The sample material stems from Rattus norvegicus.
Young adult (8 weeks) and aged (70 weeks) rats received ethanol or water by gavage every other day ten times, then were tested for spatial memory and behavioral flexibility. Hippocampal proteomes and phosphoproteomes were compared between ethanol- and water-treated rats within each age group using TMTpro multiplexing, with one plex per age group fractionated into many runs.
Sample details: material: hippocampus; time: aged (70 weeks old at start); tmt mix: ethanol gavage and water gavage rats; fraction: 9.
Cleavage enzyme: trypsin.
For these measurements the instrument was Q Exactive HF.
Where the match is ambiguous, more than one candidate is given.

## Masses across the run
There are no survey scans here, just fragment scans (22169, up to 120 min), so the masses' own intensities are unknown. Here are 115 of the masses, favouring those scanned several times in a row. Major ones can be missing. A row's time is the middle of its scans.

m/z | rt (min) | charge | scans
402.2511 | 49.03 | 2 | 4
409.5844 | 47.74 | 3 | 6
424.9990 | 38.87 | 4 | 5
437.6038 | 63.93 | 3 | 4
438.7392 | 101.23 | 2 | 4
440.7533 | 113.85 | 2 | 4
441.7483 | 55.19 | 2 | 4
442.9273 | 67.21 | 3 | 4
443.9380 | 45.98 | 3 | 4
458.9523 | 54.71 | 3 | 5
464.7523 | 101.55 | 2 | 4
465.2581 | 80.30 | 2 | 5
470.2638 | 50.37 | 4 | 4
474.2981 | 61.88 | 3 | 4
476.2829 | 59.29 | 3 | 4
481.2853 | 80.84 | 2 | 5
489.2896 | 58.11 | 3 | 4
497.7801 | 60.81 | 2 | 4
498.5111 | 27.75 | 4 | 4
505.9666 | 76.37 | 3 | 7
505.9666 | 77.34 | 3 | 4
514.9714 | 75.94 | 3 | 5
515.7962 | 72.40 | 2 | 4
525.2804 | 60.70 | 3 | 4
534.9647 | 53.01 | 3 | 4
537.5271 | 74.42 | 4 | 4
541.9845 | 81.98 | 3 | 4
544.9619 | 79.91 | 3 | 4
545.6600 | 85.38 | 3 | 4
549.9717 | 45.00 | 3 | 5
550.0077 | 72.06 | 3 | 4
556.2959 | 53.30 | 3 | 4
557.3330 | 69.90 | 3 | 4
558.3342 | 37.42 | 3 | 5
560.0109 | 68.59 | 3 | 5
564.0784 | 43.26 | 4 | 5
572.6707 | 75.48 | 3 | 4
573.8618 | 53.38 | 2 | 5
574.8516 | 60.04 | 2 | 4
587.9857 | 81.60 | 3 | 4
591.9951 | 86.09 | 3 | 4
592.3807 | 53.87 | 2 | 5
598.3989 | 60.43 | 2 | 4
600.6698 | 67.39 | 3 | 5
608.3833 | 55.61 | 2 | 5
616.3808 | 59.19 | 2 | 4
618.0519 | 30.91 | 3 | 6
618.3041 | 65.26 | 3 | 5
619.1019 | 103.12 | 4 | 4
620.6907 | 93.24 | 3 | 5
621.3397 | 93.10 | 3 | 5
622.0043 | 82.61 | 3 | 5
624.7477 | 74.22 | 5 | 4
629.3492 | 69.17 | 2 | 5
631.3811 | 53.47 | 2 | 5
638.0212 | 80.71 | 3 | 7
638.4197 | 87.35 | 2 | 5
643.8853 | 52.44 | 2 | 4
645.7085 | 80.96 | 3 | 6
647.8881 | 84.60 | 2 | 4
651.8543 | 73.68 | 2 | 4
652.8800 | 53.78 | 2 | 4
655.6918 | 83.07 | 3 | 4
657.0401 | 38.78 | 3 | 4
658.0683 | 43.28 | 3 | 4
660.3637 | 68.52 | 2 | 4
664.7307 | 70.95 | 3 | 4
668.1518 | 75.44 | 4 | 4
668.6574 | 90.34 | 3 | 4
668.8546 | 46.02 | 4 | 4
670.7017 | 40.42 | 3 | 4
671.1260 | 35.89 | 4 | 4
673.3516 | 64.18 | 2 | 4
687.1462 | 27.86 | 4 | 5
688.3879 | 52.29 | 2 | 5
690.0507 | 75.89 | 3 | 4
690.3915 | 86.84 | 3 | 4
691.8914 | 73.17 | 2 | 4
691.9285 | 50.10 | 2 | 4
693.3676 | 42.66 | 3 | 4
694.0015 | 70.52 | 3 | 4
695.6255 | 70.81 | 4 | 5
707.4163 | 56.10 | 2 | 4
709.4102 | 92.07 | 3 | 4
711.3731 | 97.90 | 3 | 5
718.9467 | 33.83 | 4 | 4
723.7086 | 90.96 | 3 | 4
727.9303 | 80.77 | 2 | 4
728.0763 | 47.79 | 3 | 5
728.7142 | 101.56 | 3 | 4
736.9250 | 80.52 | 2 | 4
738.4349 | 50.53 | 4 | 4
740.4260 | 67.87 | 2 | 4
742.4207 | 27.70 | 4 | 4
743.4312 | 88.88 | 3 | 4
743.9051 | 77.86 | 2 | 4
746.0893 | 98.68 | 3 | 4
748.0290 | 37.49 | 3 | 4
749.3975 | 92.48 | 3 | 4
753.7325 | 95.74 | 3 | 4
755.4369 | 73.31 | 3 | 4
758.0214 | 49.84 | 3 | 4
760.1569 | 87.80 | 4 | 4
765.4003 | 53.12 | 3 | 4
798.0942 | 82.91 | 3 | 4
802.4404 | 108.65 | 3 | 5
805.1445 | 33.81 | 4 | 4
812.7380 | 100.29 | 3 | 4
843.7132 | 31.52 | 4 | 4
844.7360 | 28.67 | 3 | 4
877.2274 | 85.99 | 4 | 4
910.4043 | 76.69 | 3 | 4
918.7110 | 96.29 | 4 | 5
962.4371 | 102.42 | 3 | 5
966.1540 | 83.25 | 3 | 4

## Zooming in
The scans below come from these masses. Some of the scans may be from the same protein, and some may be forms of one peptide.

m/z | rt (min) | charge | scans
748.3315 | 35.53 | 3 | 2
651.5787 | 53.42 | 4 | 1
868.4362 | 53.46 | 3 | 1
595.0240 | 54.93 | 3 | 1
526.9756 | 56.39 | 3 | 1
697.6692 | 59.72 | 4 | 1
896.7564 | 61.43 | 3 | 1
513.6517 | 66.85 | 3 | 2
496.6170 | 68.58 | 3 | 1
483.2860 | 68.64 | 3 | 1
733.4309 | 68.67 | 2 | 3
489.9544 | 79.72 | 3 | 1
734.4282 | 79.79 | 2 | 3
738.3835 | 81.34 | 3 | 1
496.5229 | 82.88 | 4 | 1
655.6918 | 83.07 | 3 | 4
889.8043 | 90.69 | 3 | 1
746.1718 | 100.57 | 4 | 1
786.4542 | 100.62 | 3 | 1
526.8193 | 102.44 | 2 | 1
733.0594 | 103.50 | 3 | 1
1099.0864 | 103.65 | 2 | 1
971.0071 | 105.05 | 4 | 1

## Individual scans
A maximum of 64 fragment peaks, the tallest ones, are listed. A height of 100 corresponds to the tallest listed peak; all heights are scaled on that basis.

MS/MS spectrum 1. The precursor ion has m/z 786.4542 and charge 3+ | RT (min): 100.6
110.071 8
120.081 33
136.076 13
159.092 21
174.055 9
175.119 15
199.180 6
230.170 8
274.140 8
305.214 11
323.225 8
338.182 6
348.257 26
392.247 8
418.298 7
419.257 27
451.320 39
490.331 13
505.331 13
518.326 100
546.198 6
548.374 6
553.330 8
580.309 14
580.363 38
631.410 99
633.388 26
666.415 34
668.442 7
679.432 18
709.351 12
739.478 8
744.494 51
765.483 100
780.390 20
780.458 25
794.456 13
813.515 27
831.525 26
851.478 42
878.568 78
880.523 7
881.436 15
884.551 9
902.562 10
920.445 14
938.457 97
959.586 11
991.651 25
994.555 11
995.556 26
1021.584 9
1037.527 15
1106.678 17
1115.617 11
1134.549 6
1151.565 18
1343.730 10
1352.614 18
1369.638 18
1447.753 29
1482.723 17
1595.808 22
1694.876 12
Annotation: 451.320 [y1 +K(tmtpro)] | 580.363 [y2 +E] | 679.432 [y3 +V] | 794.456 [y4 +D] | 851.478 [y5 +G] | 1021.584 [y7 +GL] | 553.330 [b2 +(tmtpro)-FT] | 666.415 [b3 +L] | 765.483 [b4 +V] | 878.568 [b5 +L] | 991.651 [b6 +L] | 1106.678 [b7 +D] | 120.081 [immonium F] | 305.214 [intact tag]
Sequence: (tmtpro)-FTLVLLDTEGLGDVEK(tmtpro)
Assignment confidence: confident

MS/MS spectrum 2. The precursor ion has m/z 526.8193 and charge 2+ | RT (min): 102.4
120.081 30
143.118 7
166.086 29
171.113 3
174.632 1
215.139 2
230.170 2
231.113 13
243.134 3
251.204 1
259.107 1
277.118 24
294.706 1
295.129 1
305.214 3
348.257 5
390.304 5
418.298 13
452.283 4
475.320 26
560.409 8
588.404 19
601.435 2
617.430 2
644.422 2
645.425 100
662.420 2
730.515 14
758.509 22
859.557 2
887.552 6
Annotation: 166.086 [y1 +F] | 295.129 [y2 +E] | 418.298 [b1 +(tmtpro)-L] | 475.320 [b2 +G] | 588.404 [b3 +L] | 645.425 [b4 +G] | 758.509 [b5 +L] | 887.552 [b6 +E] | 277.118 [y2-H2O] | 390.304 [a1] | 560.409 [a3] | 617.430 [a4] | 730.515 [a5] | 859.557 [a6] | 143.118 [int(GL-CO)] | 171.113 [int(GL)] | 215.139 [int(LE-CO)] | 243.134 [int(LE)] | 120.081 [immonium F] | 305.214 [intact tag]
Sequence: (tmtpro)-LGLGLEF
Assignment confidence: confident

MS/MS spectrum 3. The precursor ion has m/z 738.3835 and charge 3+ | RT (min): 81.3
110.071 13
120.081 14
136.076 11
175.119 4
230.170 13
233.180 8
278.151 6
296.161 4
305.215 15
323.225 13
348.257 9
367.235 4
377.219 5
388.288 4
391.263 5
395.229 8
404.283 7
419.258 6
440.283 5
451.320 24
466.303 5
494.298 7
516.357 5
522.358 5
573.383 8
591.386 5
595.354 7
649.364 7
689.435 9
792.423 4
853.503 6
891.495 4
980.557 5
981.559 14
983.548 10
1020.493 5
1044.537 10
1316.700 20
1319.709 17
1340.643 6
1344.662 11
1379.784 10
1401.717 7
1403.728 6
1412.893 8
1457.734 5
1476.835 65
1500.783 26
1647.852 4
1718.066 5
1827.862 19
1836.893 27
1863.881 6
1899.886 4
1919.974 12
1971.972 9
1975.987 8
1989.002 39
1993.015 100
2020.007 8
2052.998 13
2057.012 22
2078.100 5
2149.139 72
Annotation: 451.320 [y1 +K(tmtpro)] | 1403.728 [y9] | 1500.783 [y10 +P] | 1647.852 [y11 +F] | 419.258 [b1 +(tmtpro)-N] | 649.364 [b3-CH4SO] | 391.263 [a1] | 120.081 [immonium F] | 305.215 [intact tag]
Sequence: (tmtpro)-NM(ox)FPPNLVEAC(cam)FK(tmtpro) and a sodium ion in place of a proton (+21.982 Da), position not fixed by the fragments
Assignment confidence: doubtful

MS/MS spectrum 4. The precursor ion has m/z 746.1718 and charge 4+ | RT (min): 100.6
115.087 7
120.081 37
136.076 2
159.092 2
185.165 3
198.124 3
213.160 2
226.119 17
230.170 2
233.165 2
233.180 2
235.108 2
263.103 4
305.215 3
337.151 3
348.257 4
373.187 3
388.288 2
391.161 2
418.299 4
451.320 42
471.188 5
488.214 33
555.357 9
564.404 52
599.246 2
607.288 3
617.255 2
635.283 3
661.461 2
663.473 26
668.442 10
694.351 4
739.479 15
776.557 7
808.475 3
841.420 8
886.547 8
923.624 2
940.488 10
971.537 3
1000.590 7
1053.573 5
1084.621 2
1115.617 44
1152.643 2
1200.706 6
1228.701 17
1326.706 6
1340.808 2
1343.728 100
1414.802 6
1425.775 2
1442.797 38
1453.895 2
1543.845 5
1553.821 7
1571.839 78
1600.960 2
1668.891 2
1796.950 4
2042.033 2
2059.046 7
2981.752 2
Annotation: 451.320 [y1 +K(tmtpro)] | 564.404 [y2 +I] | 663.473 [y3 +V] | 776.557 [y4 +L] | 923.624 [y5 +F] | 418.299 [b1 +(tmtpro)-I] | 555.357 [b2 +H] | 668.442 [b3 +L] | 739.479 [b4 +A] | 886.547 [b5 +F] | 1000.590 [b6 +N] | 1115.617 [b7 +D] | 1228.701 [b8 +I] | 1343.728 [b9 +D] | 1442.797 [b10 +V] | 1571.839 [b11 +E] | 1668.891 [b12 +P] | 1796.950 [b13 +Q] | 2059.046 [b15 +FD] | 1326.706 [b9-NH3] | 1425.775 [b10-NH3] | 1553.821 [b11-H2O] | 2042.033 [b15-NH3] | 1200.706 [a8] | 1414.802 [a10] | 1543.845 [a11] | 185.165 [int(LV-CO)] | 198.124 [int(PQ-CO)] | 213.160 [int(LV)] | 226.119 [int(PQ)] | 235.108 [int(FD-CO)] | 263.103 [int(FD)] | 373.187 [int(PQF)] | 391.161 [int(QFD)] | 488.214 [int(PQFD)] | 635.283 [int(PQFDF)] | 120.081 [immonium F] | 305.215 [intact tag]
Sequence: (tmtpro)-IHLAFNDIDVEPQFDFLVIK(tmtpro)
Assignment confidence: confident

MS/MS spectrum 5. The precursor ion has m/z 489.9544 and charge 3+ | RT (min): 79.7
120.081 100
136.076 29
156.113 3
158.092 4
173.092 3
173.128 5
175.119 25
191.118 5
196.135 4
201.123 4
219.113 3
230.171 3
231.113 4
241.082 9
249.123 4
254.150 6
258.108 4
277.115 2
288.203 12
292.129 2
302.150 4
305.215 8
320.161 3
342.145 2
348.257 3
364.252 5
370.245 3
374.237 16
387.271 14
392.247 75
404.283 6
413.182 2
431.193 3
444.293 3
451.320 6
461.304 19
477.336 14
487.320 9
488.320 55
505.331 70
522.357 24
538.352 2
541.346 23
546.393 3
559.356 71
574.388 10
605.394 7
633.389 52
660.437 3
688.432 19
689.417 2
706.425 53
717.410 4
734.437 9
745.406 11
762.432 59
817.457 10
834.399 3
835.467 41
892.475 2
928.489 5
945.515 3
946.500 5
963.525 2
Annotation: 175.119 [y1 +R] | 288.203 [y2 +L] | 387.271 [y3 +V] | 488.320 [y4 +T] | 559.356 [y5 +A] | 706.425 [y6 +F] | 835.467 [y7 +E] | 963.525 [y8 +Q] | 392.247 [b1 +(tmtpro)-S] | 505.331 [b2 +L] | 633.389 [b3 +Q] | 762.432 [b4 +E] | 158.092 [y1-NH3] | 370.245 [y3-NH3] | 541.346 [y5-H2O] | 817.457 [y7-H2O] | 945.515 [y8-H2O] | 946.500 [y8-NH3] | 487.320 [b2-H2O] | 745.406 [b4-NH3] | 892.475 [b5-NH3] | 364.252 [a1] | 477.336 [a2] | 605.394 [a3] | 734.437 [a4] | 173.092 [int(AT)] | 173.128 [int(TV-CO)] | 191.118 [int(FA-CO)] | 201.123 [int(TV)] | 219.113 [int(FA)] | 258.108 [int(QE)] | 302.150 [int(FAT-H2O)] | 320.161 [int(FAT)] | 120.081 [immonium F] | 305.215 [intact tag]
Sequence: (tmtpro)-SLQEFATVLR
Assignment confidence: confident

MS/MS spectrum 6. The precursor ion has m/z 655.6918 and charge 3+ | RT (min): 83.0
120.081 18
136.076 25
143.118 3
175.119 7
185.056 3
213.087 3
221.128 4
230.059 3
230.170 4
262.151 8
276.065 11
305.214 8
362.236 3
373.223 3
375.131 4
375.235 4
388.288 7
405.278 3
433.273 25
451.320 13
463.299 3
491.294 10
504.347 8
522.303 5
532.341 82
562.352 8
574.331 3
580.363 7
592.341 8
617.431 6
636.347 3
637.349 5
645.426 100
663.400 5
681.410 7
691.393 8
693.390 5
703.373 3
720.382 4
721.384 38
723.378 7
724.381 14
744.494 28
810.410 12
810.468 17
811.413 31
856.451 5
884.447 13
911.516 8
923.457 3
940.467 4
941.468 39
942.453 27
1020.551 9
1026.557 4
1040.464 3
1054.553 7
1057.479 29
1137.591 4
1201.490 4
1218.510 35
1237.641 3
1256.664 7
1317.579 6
Annotation: none
Sequence: unknown

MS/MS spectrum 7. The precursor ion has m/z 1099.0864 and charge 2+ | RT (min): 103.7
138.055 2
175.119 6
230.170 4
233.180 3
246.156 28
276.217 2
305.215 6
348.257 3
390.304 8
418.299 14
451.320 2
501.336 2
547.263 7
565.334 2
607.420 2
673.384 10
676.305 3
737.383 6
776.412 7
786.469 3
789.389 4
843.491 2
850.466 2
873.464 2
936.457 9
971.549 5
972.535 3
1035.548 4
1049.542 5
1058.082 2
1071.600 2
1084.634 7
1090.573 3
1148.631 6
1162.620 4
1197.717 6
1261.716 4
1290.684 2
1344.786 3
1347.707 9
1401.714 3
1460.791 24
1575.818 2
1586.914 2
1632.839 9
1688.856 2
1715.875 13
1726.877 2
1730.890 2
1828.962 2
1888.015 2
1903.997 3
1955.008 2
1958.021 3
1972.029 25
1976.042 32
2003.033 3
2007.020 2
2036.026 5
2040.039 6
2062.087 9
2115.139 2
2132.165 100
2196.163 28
Annotation: 175.119 [y1 +R] | 246.156 [y2 +A] | 547.263 [y4 +WD] | 676.305 [y5 +E] | 789.389 [y6 +L] | 936.457 [y7 +F] | 1049.542 [y8 +I] | 1162.620 [y9 +L] | 1290.684 [y10 +Q] | 1347.707 [y11 +G] | 1460.791 [y12 +L] | 1575.818 [y13 +D] | 1632.839 [y14 +G] | 418.299 [b1 +(tmtpro)-L] | 565.334 [b2 +M(ox)] | 737.383 [b4 +GD] | 850.466 [b5 +L] | 1035.548 [b7 +GQ] | 1148.631 [b8 +L] | 1261.716 [b9 +I] | 1715.875 [y15-CH4SO] | 501.336 [b2-CH4SO] | 673.384 [b4-CH4SO] | 786.469 [b5-CH4SO] | 843.491 [b6-CH4SO] | 971.549 [b7-CH4SO] | 1084.634 [b8-CH4SO] | 1197.717 [b9-CH4SO] | 1344.786 [b10-CH4SO] | 1586.914 [b12-CH4SO] | 1888.015 [b14-CH4SO] | 390.304 [a1] | 1090.573 [p-NH3++] | 305.215 [intact tag]
Sequence: (tmtpro)-LM(ox)GDLGQLIFLEWDAR
Assignment confidence: confident

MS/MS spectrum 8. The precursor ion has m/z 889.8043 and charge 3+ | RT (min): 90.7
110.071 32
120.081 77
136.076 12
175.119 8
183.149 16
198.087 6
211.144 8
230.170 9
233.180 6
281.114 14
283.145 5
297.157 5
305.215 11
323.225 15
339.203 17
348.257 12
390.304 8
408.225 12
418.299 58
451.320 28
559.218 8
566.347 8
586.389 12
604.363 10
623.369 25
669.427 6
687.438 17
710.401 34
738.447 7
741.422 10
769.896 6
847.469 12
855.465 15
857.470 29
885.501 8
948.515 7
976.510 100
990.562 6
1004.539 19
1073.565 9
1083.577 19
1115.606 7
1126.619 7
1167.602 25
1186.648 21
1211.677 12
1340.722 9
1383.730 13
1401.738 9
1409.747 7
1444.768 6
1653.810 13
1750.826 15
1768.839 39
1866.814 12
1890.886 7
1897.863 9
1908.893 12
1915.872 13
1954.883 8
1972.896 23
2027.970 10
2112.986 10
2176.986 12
Annotation: 451.320 [y1 +K(tmtpro)] | 566.347 [y2 +D] | 623.369 [y3 +G] | 710.401 [y4 +S] | 857.470 [y5 +F] | 1004.539 [y6 +F] | 1167.602 [y7 +Y] | 418.299 [b1 +(tmtpro)-I] | 586.389 [b3 +PA] | 687.438 [b4 +T] | 847.469 [b5 +C(cam)] | 976.510 [b6 +E] | 1073.565 [b7 +P] | 1186.648 [b8 +I] | 1401.738 [b10 +QS] | 669.427 [b4-H2O] | 1383.730 [b10-H2O] | 390.304 [a1] | 948.515 [a6] | 183.149 [int(PI-CO)] | 211.144 [int(PI)] | 339.203 [int(PIQ)] | 559.218 [int(PATC(cam)E)] | 120.081 [immonium F] | 136.076 [immonium Y] | 305.215 [intact tag]
Sequence: (tmtpro)-IPATC(cam)EPIQSVYFFSGDK(tmtpro)
Assignment confidence: confident

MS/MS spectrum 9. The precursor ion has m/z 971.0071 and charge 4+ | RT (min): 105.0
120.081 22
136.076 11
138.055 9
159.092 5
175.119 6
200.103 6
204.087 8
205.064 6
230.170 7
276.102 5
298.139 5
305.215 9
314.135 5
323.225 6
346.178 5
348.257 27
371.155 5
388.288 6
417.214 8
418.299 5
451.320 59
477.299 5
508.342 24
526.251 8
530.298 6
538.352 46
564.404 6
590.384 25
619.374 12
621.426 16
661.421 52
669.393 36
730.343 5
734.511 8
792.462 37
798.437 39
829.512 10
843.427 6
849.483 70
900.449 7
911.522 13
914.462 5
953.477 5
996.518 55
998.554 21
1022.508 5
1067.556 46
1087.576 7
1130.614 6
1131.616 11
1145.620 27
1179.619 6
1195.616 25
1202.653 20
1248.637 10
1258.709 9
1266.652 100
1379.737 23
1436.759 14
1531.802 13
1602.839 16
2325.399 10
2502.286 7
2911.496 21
Annotation: 451.320 [y1 +K(tmtpro)] | 538.352 [y2 +S] | 669.393 [y3 +M] | 798.437 [y4 +E] | 911.522 [y5 +L] | 998.554 [y6 +S] | 1145.620 [y7 +F] | 1258.709 [y8 +I] | 1531.802 [y11 +GSE] | 1602.839 [y12 +A] | 2502.286 [y21] | 477.299 [b2 +(tmtpro)-TA] | 590.384 [b3 +I] | 661.421 [b4 +A] | 792.462 [b5 +M] | 849.483 [b6 +G] | 996.518 [b7 +M(ox)] | 1067.556 [b8 +A] | 1195.616 [b9 +Q] | 1266.652 [b10 +A] | 1379.737 [b11 +L] | 1436.759 [b12 +G] | 1131.616 [b9-CH4SO] | 1202.653 [b10-CH4SO] | 1248.637 [b10-H2O] | 200.103 [int(AQ)] | 205.064 [int(GM(ox))] | 276.102 [int(GM(ox)A)] | 314.135 [int(PDT)] | 346.178 [int(TPF)] | 371.155 [int(GPDT)] | 417.214 [int(PFTA)] | 530.298 [int(PFTAI)] | 120.081 [immonium F] | 305.215 [intact tag]
Sequence: (tmtpro)-TAIAMGM(ox)AQALGPDTPFTAIAGSEIFSLEMSK(tmtpro)
Assignment confidence: confident

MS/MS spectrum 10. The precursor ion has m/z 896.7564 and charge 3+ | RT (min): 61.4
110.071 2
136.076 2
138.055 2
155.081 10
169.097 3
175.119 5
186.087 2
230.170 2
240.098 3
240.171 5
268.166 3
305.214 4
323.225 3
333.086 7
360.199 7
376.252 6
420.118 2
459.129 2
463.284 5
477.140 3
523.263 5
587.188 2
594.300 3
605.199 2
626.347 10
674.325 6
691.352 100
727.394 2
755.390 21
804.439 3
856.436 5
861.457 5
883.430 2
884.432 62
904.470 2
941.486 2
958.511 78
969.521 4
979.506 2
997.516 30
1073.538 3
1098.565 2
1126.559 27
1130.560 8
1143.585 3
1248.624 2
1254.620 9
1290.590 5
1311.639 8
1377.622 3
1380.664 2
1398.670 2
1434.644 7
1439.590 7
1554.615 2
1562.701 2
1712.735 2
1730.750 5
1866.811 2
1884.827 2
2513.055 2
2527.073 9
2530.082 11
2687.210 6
Annotation: 175.119 [y1 +R] | 360.199 [y3 +GQ] | 523.263 [y4 +Y] | 594.300 [y5 +A] | 691.352 [y6 +P] | 804.439 [y7 +I] | 861.457 [y8 +G] | 958.511 [y9 +P] | 1073.538 [y10 +D] | 1130.560 [y11 +G] | 1290.590 [y12 +C(cam)] | 1377.622 [y13 +S] | 1434.644 [y14 +G] | 1562.701 [y15 +Q] | 376.252 [b1 +(tmtpro)-A] | 463.284 [b2 +S] | 626.347 [b3 +Y] | 755.390 [b4 +E] | 884.432 [b5 +E] | 997.516 [b6 +I] | 1126.559 [b7 +E] | 1254.620 [b8 +Q] | 1311.639 [b9 +G] | 1398.670 [b10 +S] | 1730.750 [b13 +C(cam)GD] | 1884.827 [b15 +PG] | 674.325 [y6-NH3] | 941.486 [y9-NH3] | 979.506 [b6-H2O] | 1380.664 [b10-H2O] | 1712.735 [b13-H2O] | 1866.811 [b15-H2O] | 727.394 [a4] | 856.436 [a5] | 969.521 [a6] | 1098.565 [a7] | 155.081 [int(PG)] | 169.097 [int(PA)] | 186.087 [int(QG)] | 268.166 [int(PGI)] | 333.086 [int(C(cam)GD)] | 420.118 [int(SC(cam)GD)] | 136.076 [immonium Y] | 305.214 [intact tag]
Sequence: (tmtpro)-ASYEEIEQGSC(cam)GDPGIPAYGQR
Assignment confidence: confident

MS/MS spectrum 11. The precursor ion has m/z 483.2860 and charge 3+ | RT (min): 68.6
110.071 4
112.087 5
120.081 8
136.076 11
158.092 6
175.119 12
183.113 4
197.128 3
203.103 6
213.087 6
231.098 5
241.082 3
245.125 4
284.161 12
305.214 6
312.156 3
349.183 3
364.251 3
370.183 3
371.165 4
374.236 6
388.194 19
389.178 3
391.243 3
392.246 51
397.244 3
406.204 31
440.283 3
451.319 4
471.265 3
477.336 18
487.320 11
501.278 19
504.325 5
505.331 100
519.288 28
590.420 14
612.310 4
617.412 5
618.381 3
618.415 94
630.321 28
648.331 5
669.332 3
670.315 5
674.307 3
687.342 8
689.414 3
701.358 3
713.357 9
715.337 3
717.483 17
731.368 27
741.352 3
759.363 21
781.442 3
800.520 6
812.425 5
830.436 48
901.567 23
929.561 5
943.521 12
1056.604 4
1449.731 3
Annotation: 175.119 [y1 +R] | 349.183 [y3 +SS] | 406.204 [y4 +G] | 519.288 [y5 +L] | 648.331 [y6 +E] | 731.368 [y7 +T(-h2o)] | 830.436 [y8 +V] | 943.521 [y9 +L] | 1056.604 [y10 +L] | 392.246 [b1 +(tmtpro)-S] | 505.331 [b2 +L] | 618.415 [b3 +L] | 717.483 [b4 +V] | 800.520 [b5 +T(-h2o)] | 929.561 [b6 +E] | 158.092 [y1-NH3] | 245.125 [y2-NH3] | 388.194 [y4-H2O] | 389.178 [y4-NH3] | 501.278 [y5-H2O] | 630.321 [y6-H2O] | 713.357 [y7-H2O] | 812.425 [y8-H2O] | 487.320 [b2-H2O] | 364.251 [a1] | 477.336 [a2] | 590.420 [a3] | 901.567 [a6] | 183.113 [int(VT(-h2o))] | 213.087 [int(T(-h2o)E)] | 312.156 [int(VT(-h2o)E)] | 112.087 [immonium R-NH3] | 305.214 [intact tag]
Sequence: (tmtpro)-SLLVT(-h2o)ELGSSR
Assignment confidence: tentative
Close rivals: (tmtpro)-SLLVTE(-h2o)LGSSR (tentative)

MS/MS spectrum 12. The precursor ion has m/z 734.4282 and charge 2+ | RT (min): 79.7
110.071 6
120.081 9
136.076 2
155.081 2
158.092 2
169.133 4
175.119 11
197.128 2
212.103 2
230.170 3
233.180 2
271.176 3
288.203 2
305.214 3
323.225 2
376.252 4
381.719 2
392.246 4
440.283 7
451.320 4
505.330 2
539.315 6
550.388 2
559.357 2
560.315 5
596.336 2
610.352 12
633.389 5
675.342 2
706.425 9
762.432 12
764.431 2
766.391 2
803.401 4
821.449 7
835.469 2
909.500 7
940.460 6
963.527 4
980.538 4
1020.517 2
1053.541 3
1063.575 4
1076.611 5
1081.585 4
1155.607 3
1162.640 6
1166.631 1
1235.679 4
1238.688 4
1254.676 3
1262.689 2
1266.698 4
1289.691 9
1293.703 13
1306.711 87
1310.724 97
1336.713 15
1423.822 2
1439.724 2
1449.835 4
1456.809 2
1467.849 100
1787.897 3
The same neutral mass as scan 5, at another charge and at about the same time. Recurring here: scan 5's b3, b4, y1, y2, y5, y6, y7 and y8.
Annotation: 175.119 [y1 +R] | 288.203 [y2 +L] | 559.357 [y5 +ATV] | 706.425 [y6 +F] | 835.469 [y7 +E] | 963.527 [y8 +Q] | 1076.611 [y9 +L] | 392.246 [b1 +(tmtpro)-S] | 505.330 [b2 +L] | 633.389 [b3 +Q] | 762.432 [b4 +E] | 909.500 [b5 +F] | 980.538 [b6 +A] | 1081.585 [b7 +T] | 158.092 [y1-NH3] | 271.176 [y2-NH3] | 1063.575 [b7-H2O] | 1162.640 [b8-H2O] | 1467.849 [p] | 120.081 [immonium F] | 305.214 [intact tag]
Sequence: (tmtpro)-SLQEFATVLR
Assignment confidence: confident

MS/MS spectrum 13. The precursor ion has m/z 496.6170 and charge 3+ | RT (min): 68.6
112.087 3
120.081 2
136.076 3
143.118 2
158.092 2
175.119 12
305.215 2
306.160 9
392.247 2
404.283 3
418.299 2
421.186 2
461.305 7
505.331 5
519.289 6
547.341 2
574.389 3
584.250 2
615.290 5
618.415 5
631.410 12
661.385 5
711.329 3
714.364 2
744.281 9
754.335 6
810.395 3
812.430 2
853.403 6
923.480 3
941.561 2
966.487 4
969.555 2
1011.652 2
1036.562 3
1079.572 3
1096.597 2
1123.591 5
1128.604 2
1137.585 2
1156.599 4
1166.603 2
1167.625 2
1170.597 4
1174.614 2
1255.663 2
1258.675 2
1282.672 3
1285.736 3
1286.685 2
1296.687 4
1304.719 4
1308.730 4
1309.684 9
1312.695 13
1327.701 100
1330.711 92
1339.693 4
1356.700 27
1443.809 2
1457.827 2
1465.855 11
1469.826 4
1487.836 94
Annotation: 175.119 [y1 +R] | 519.289 [y5] | 1096.597 [y10] | 392.247 [b1 +(tmtpro)-S] | 505.331 [b2 +L] | 618.415 [b3 +L] | 969.555 [b6 +VTE(na)] | 158.092 [y1-NH3] | 754.335 [y7-NH3] | 853.403 [y8-NH3] | 966.487 [y9-NH3] | 1079.572 [y10-NH3] | 941.561 [a6] | 1487.836 [p] | 112.087 [immonium R-NH3] | 305.215 [intact tag]
Sequence: (tmtpro)-SLLVTELGSSR, carrying a sodium ion in place of a proton (+21.982 Da) at an undetermined site
Assignment confidence: tentative

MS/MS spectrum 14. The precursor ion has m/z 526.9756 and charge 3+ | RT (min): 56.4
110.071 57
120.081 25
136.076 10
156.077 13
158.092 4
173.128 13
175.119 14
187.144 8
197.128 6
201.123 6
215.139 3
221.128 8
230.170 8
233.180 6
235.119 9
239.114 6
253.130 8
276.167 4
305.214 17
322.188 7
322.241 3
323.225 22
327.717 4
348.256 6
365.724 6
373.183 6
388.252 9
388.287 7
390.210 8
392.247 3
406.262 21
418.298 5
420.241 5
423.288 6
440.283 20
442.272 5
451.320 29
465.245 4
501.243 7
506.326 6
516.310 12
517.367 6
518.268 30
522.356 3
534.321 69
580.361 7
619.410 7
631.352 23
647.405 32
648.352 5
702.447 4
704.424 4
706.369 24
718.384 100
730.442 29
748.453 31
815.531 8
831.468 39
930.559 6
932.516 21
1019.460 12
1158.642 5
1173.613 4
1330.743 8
Annotation: 175.119 [y1 +R] | 276.167 [y2 +T] | 390.210 [y3 +N] | 518.268 [y4 +Q] | 631.352 [y5 +I] | 718.384 [y6 +S] | 831.468 [y7 +I] | 932.516 [y8 +T] | 406.262 [b1 +(tmtpro)-T] | 534.321 [b2 +Q] | 647.405 [b3 +L] | 748.453 [b4 +T] | 158.092 [y1-NH3] | 373.183 [y3-NH3] | 501.243 [y4-NH3] | 516.310 [b2-H2O] | 730.442 [b4-H2O] | 930.559 [b6-H2O] | 506.326 [a2] | 619.410 [a3] | 173.128 [int(IS-CO)] | 187.144 [int(LT-CO)] | 197.128 [int(LT-H2O)] | 201.123 [int(IS)] | 215.139 [int(LT)] | 305.214 [intact tag]
Sequence: (tmtpro)-TQLTISIQNTR
Assignment confidence: confident

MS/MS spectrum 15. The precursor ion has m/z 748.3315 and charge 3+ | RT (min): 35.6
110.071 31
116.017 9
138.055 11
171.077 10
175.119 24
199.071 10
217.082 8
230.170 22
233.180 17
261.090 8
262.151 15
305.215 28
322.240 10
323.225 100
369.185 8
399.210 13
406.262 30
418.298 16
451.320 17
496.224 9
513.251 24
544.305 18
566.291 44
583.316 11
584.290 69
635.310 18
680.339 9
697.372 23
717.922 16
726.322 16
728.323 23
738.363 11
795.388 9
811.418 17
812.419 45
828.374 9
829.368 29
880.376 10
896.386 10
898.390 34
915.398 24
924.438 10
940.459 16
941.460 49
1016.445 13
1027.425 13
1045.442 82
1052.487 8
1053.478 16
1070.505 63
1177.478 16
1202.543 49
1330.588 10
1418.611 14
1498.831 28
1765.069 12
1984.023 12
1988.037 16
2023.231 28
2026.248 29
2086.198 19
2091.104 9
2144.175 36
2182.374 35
Annotation: 175.119 [y1 +R] | 262.151 [y2 +S] | 399.210 [y3 +H] | 513.251 [y4 +N] | 584.290 [y5 +A] | 697.372 [y6 +L] | 811.418 [y7 +N] | 940.459 [y8 +E] | 406.262 [b1 +(tmtpro)-T] | 566.291 [b2 +C(cam)] | 726.322 [b3 +C(cam)] | 496.224 [y4-NH3] | 896.386 [b5-H2O] | 110.071 [immonium H] | 305.215 [intact tag]
Sequence: (tmtpro)-TC(cam)C(cam)TSEMEENLANHSR
Assignment confidence: confident

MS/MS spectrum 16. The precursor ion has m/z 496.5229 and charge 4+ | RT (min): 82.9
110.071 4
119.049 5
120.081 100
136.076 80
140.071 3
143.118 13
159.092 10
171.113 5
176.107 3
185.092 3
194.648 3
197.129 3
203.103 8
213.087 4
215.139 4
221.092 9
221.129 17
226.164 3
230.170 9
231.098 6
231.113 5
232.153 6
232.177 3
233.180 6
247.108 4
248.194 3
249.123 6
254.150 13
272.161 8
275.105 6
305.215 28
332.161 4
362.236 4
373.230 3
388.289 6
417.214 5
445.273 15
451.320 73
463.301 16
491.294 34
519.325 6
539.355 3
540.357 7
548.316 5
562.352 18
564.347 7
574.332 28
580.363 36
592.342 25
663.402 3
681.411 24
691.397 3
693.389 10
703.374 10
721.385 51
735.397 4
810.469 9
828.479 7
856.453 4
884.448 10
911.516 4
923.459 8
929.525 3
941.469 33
Annotation: 451.320 [y1 +K(tmtpro)] | 226.164 [y1++] | 580.363 [y2 +E] | 681.411 [y3 +T] | 828.479 [y4 +F] | 929.525 [y5 +T] | 491.294 [b1 +(tmtpro)-W] | 592.342 [b2 +T] | 721.385 [b3 +E] | 884.448 [b4 +Y] | 941.469 [b5 +G] | 562.352 [y2-H2O] | 663.402 [y3-H2O] | 810.469 [y4-H2O] | 911.516 [y5-H2O] | 574.332 [b2-H2O] | 703.374 [b3-H2O] | 923.459 [b5-H2O] | 463.301 [a1] | 564.347 [a2] | 693.389 [a3] | 856.453 [a4] | 143.118 [int(GL-CO)] | 171.113 [int(GL)] | 197.129 [int(LT-H2O)] | 203.103 [int(TE-CO)] | 213.087 [int(TE-H2O)] | 215.139 [int(LT)] | 221.092 [int(YG)] | 221.129 [int(TF-CO)] | 231.098 [int(TE)] | 231.113 [int(TF-H2O)] | 249.123 [int(TF)] | 254.150 [int(GLT-H2O)] | 272.161 [int(GLT)] | 120.081 [immonium F] | 136.076 [immonium Y] | 159.092 [immonium W] | 305.215 [intact tag]
Sequence: (tmtpro)-WTEYGLTFTEK(tmtpro)
Assignment confidence: confident

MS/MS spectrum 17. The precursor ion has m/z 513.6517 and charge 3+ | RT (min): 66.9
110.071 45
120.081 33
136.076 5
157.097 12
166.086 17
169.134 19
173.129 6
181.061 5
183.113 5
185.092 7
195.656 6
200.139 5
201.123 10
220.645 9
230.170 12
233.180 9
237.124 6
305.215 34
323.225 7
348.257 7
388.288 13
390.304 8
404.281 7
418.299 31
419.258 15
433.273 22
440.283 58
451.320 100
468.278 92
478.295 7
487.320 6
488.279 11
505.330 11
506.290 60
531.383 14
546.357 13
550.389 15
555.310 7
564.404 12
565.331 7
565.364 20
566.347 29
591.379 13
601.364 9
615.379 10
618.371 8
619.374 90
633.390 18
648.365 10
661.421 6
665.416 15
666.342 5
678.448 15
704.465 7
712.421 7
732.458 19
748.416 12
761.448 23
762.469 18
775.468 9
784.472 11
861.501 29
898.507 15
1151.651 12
Annotation: 451.320 [y1 +K(tmtpro)] | 564.404 [y2 +L] | 678.448 [y3 +N] | 418.299 [b1 +(tmtpro)-I] | 505.330 [b2 +S] | 619.374 [b3 +N] | 732.458 [b4 +L] | 861.501 [b5 +E] | 661.421 [y3-NH3] | 487.320 [b2-H2O] | 601.364 [b3-H2O] | 390.304 [a1] | 591.379 [a3] | 704.465 [a4] | 305.215 [intact tag]
Sequence: (tmtpro)-ISNLENLK(tmtpro)
Assignment confidence: confident

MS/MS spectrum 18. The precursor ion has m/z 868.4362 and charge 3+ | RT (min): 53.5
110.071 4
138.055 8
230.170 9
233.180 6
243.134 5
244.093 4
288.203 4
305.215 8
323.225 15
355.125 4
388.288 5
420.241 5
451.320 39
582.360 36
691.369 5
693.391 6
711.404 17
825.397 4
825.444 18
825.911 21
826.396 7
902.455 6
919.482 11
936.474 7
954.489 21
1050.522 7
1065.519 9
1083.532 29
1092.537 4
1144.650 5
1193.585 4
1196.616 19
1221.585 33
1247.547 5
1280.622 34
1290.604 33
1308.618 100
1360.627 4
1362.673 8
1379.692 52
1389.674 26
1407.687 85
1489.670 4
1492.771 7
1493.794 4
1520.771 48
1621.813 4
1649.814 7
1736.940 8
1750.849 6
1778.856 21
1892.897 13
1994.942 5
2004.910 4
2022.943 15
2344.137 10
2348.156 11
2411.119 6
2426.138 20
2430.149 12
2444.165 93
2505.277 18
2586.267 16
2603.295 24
Annotation: 451.320 [y1 +K(tmtpro)] | 582.360 [y2 +M] | 711.404 [y3 +E] | 825.444 [y4 +N] | 954.489 [y5 +E] | 1083.532 [y6 +E] | 1196.616 [y7 +I] | 1092.537 [y16++] | 420.241 [b1 +(tmtpro)-N(deam)] | 691.369 [b3 +RD] | 919.482 [b5 +VE] | 1050.522 [b6 +M] | 1221.585 [b8 +GN] | 1308.618 [b9 +S] | 1407.687 [b10 +V] | 1520.771 [b11 +I] | 1649.814 [b12 +E] | 1778.856 [b13 +E] | 1892.897 [b14 +N] | 693.391 [y3-H2O] | 936.474 [y5-H2O] | 1065.519 [y6-H2O] | 902.455 [b5-NH3] | 1290.604 [b9-H2O] | 1389.674 [b10-H2O] | 2004.910 [b15-NH3] | 1193.585 [a8] | 1280.622 [a9] | 1379.692 [a10] | 1492.771 [a11] | 1621.813 [a12] | 2603.295 [p] | 243.134 [int(IE)] | 244.093 [int(EN)] | 305.215 [intact tag]
Sequence: (tmtpro)-N(deam)RDVEMGNSVIEENEMK(tmtpro)
Assignment confidence: confident

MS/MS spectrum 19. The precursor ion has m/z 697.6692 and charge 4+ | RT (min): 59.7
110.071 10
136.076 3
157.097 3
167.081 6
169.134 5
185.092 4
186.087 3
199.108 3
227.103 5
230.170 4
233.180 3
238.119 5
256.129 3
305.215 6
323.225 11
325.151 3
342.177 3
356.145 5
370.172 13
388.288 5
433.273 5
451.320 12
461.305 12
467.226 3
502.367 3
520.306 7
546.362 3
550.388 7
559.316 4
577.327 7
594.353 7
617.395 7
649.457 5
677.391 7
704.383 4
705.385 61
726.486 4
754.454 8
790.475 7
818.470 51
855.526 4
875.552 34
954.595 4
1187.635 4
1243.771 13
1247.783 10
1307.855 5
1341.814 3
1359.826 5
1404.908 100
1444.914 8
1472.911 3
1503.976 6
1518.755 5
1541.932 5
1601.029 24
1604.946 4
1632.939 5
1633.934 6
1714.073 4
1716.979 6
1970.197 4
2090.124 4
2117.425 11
Annotation: 451.320 [y1 +K(tmtpro)] | 550.388 [y2 +V] | 649.457 [y3 +V] | 875.552 [y5 +PE] | 1307.855 [y6 +K(tmtpro)] | 1404.908 [y7 +P] | 1503.976 [y8 +V] | 1601.029 [y9 +P] | 1970.197 [y13] | 433.273 [b2 +(tmtpro)-GA] | 520.306 [b3 +S] | 577.327 [b4 +G] | 705.385 [b5 +Q] | 818.470 [b6 +L] | 1187.635 [b10] | 559.316 [b4-H2O] | 677.391 [a5] | 790.475 [a6] | 157.097 [int(PS-CO)] | 167.081 [int(PS-H2O)] | 185.092 [int(PS)] | 186.087 [int(GQ)] | 199.108 [int(PE-CO)] | 227.103 [int(PE)] | 238.119 [int(PSA-H2O)] | 256.129 [int(PSA)] | 370.172 [int(PSAN)] | 467.226 [int(PSANP)] | 726.486 [int(PVPK(tmtpro))] | 855.526 [int(PK(tmtpro)PEV)] | 954.595 [int(PK(tmtpro)PEVV)] | 305.215 [intact tag]
Sequence: (tmtpro)-GASGQLPSANPVPK(tmtpro)PEVVK(tmtpro)
Assignment confidence: confident

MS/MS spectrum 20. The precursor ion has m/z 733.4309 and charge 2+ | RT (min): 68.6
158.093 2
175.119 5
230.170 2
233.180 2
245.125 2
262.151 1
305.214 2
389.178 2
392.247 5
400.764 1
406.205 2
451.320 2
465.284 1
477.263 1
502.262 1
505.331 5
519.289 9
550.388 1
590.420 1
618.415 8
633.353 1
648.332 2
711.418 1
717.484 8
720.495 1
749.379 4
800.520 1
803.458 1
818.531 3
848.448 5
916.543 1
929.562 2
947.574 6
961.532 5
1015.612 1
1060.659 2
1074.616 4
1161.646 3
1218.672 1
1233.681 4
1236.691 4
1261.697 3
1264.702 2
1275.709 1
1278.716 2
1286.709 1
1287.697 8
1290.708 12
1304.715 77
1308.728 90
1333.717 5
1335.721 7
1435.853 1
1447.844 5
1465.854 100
Annotation: 175.119 [y1 +R] | 262.151 [y2 +S] | 406.205 [y4 +GS] | 519.289 [y5 +L] | 648.332 [y6 +E] | 749.379 [y7 +T] | 848.448 [y8 +V] | 961.532 [y9 +L] | 1074.616 [y10 +L] | 392.247 [b1 +(tmtpro)-S] | 505.331 [b2 +L] | 618.415 [b3 +L] | 717.484 [b4 +V] | 818.531 [b5 +T] | 947.574 [b6 +E] | 1060.659 [b7 +L] | 158.093 [y1-NH3] | 245.125 [y2-NH3] | 389.178 [y4-NH3] | 502.262 [y5-NH3] | 800.520 [b5-H2O] | 929.562 [b6-H2O] | 590.420 [a3] | 1465.854 [p] | 305.214 [intact tag]
Sequence: (tmtpro)-SLLVTELGSSR
Assignment confidence: confident
Likely interfering peptide: (tmtpro)-GDVGLGLVK(tmtpro)/2 at m/z 733.47, with 451.320 [y1] | 477.263 [b2] | 550.388 [y2] | 633.353 [b4] | 720.495 [y4] | 803.458 [b6] | 916.543 [b7] | 1015.612 [b8]

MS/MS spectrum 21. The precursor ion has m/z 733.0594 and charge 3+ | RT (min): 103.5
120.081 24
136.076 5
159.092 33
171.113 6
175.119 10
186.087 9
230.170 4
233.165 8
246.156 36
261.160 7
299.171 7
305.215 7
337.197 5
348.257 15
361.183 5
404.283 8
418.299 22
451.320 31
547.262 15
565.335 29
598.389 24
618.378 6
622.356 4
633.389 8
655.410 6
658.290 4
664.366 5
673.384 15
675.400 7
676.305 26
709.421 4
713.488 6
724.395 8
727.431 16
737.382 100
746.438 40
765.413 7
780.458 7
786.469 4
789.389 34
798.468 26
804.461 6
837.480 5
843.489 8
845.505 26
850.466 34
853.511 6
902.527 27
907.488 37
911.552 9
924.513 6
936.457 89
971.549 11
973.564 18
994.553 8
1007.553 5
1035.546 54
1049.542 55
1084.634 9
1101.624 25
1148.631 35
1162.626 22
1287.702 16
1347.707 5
The same neutral mass as scan 7, at another charge and at about the same time. Recurring here: that scan's y2, y4, y5, y6, y7, y8, y9 and y11.
Annotation: 175.119 [y1 +R] | 246.156 [y2 +A] | 361.183 [y3 +D] | 547.262 [y4 +W] | 676.305 [y5 +E] | 789.389 [y6 +L] | 936.457 [y7 +F] | 1049.542 [y8 +I] | 1162.626 [y9 +L] | 1347.707 [y11 +GQ] | 418.299 [b1 +(tmtpro)-L] | 565.335 [b2 +M(ox)] | 622.356 [b3 +G] | 737.382 [b4 +D] | 850.466 [b5 +L] | 907.488 [b6 +G] | 1035.546 [b7 +Q] | 1148.631 [b8 +L] | 658.290 [y5-H2O] | 673.384 [b4-CH4SO] | 786.469 [b5-CH4SO] | 843.489 [b6-CH4SO] | 971.549 [b7-CH4SO] | 1084.634 [b8-CH4SO] | 1007.553 [a7] | 171.113 [int(LG)] | 186.087 [int(GQ)] | 233.165 [int(IF-CO)] | 261.160 [int(IF)] | 299.171 [int(LGQ)] | 120.081 [immonium F] | 159.092 [immonium W] | 305.215 [intact tag]
Sequence: (tmtpro)-LM(ox)GDLGQLIFLEWDAR
Assignment confidence: confident

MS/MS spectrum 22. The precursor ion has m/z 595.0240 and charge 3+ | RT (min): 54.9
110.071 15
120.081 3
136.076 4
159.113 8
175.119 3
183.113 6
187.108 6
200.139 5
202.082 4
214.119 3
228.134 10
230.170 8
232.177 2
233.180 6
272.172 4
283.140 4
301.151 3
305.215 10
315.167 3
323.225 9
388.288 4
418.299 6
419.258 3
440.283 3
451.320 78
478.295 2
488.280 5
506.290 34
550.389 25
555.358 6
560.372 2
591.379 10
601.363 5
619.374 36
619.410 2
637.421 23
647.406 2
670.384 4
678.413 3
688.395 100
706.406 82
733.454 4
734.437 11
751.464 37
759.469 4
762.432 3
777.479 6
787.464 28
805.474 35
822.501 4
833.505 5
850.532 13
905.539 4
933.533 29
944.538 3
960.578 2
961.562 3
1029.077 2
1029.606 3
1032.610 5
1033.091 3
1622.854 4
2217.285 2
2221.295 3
Annotation: 451.320 [y1 +K(tmtpro)] | 550.389 [y2 +V] | 637.421 [y3 +S] | 751.464 [y4 +N] | 850.532 [y5 +V] | 419.258 [b2 +(tmtpro)-GG] | 506.290 [b3 +S] | 619.374 [b4 +I] | 706.406 [b5 +S] | 805.474 [b6 +V] | 933.533 [b7 +Q] | 1032.610 [b8 +V] | 619.410 [y3-H2O] | 733.454 [y4-H2O] | 734.437 [y4-NH3] | 833.505 [y5-NH3] | 960.578 [y6-H2O] | 961.562 [y6-NH3] | 488.280 [b3-H2O] | 601.363 [b4-H2O] | 688.395 [b5-H2O] | 787.464 [b6-H2O] | 478.295 [a3] | 591.379 [a4] | 678.413 [a5] | 777.479 [a6] | 905.539 [a7] | 159.113 [int(SV-CO)] | 187.108 [int(SV)] | 200.139 [int(VQ-CO)] | 202.082 [int(NS)] | 214.119 [int(VN)] | 228.134 [int(VQ)] | 283.140 [int(VNS-H2O)] | 301.151 [int(VNS)] | 315.167 [int(SVQ)] | 305.215 [intact tag]
Sequence: (tmtpro)-GGSISVQVNSVK(tmtpro)
Assignment confidence: confident

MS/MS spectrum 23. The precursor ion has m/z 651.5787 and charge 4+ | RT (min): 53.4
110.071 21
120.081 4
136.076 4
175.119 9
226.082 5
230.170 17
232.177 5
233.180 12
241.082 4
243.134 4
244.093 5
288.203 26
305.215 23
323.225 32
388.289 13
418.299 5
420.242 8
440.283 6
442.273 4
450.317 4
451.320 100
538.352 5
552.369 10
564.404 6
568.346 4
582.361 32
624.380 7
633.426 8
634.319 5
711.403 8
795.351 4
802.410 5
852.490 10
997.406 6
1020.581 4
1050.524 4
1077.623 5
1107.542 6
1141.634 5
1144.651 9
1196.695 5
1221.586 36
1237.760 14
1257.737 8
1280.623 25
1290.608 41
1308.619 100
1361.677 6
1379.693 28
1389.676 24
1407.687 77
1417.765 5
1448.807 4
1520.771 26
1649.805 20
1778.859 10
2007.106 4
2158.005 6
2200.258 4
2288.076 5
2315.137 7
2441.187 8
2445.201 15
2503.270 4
The same neutral mass as scan 18, at another charge and at about the same time. Shared peaks include scan 18's b9, b10, b11, b12, b13, y1, y2 and y3.
Annotation: 451.320 [y1 +K(tmtpro)] | 582.361 [y2 +M] | 711.403 [y3 +E] | 420.242 [b1 +(tmtpro)-N(deam)] | 1050.524 [b6] | 1107.542 [b7 +G] | 1221.586 [b8 +N] | 1308.619 [b9 +S] | 1407.687 [b10 +V] | 1520.771 [b11 +I] | 1649.805 [b12 +E] | 1778.859 [b13 +E] | 1290.608 [b9-H2O] | 1389.676 [b10-H2O] | 1280.623 [a9] | 1379.693 [a10] | 226.082 [int(EN-H2O)] | 243.134 [int(IE)] | 244.093 [int(EN)] | 305.215 [intact tag]
Sequence: (tmtpro)-N(deam)RDVEMGNSVIEENEMK(tmtpro)
Assignment confidence: confident

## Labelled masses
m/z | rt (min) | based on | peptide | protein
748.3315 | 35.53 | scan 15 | (tmtpro)-TC(cam)C(cam)TSEMEENLANHSR | Gpc1
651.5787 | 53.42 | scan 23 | (tmtpro)-N(deam)RDVEMGNSVIEENEMK(tmtpro) | Slc1a3
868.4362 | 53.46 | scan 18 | (tmtpro)-N(deam)RDVEMGNSVIEENEMK(tmtpro) | Slc1a3
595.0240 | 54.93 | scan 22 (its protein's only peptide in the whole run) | (tmtpro)-GGSISVQVNSVK(tmtpro) | Nolc1 (rests on one peptide)
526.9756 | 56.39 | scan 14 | (tmtpro)-TQLTISIQNTR | Arhgap26
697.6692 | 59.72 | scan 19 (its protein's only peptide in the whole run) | (tmtpro)-GASGQLPSANPVPK(tmtpro)PEVVK(tmtpro) | Jcad (rests on one peptide)
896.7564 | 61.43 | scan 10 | (tmtpro)-ASYEEIEQGSC(cam)GDPGIPAYGQR | Csmd2
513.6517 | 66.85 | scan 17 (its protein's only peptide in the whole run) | (tmtpro)-ISNLENLK(tmtpro) | Lrrc49 (rests on one peptide)
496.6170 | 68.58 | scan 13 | (tmtpro)-SLLVTELGSSR plus a sodium ion in place of a proton (+21.982 Da), site not determined (only a guess) | Impa1, if the peptide is right
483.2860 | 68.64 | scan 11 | (tmtpro)-SLLVT(-h2o)ELGSSR (site uncertain) | Impa1
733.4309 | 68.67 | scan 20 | (tmtpro)-SLLVTELGSSR | Impa1
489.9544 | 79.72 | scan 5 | (tmtpro)-SLQEFATVLR | Arhgap26
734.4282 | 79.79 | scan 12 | (tmtpro)-SLQEFATVLR | Arhgap26
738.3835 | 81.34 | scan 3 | (tmtpro)-NM(ox)FPPNLVEAC(cam)FK(tmtpro) with a sodium ion in place of a proton (+21.982 Da) (unlocalised) (only a guess) | Slc1a3 (or a close relative), if the peptide is right
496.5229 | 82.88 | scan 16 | (tmtpro)-WTEYGLTFTEK(tmtpro) | Vdac1
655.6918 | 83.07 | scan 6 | unknown | -
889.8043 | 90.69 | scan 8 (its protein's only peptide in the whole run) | (tmtpro)-IPATC(cam)EPIQSVYFFSGDK(tmtpro) | Vtn (rests on one peptide)
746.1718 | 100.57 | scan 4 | (tmtpro)-IHLAFNDIDVEPQFDFLVIK(tmtpro) | Csmd2
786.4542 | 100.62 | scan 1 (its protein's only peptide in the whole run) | (tmtpro)-FTLVLLDTEGLGDVEK(tmtpro) | Gbp7 (rests on one peptide)
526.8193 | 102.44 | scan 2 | (tmtpro)-LGLGLEF | Vdac1
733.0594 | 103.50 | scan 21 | (tmtpro)-LM(ox)GDLGQLIFLEWDAR | Ndufa9
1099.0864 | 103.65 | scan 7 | (tmtpro)-LM(ox)GDLGQLIFLEWDAR | Ndufa9
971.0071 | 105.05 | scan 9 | (tmtpro)-TAIAMGM(ox)AQALGPDTPFTAIAGSEIFSLEMSK(tmtpro) | Ruvbl2

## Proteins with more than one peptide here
- Scans 2 and 16: 2 peptides of Non-selective voltage-gated ion channel VDAC1 (Vdac1, Q9Z2L0). These scans cover residues 64-74 and 275-281 of its 283 residues.
- Scans 4 and 10: 2 peptides of CUB and Sushi multiple domains 2 (Csmd2, A0ABK0LJ80). These scans cover residues 584-605 and 689-708 of its 3640 residues.
- Scans 5, 12 and 14: 2 peptides of Rho GTPase-activating protein 26 (Arhgap26, A0A8I6APL5). These scans cover residues 86-95 and 226-236 of its 814 residues.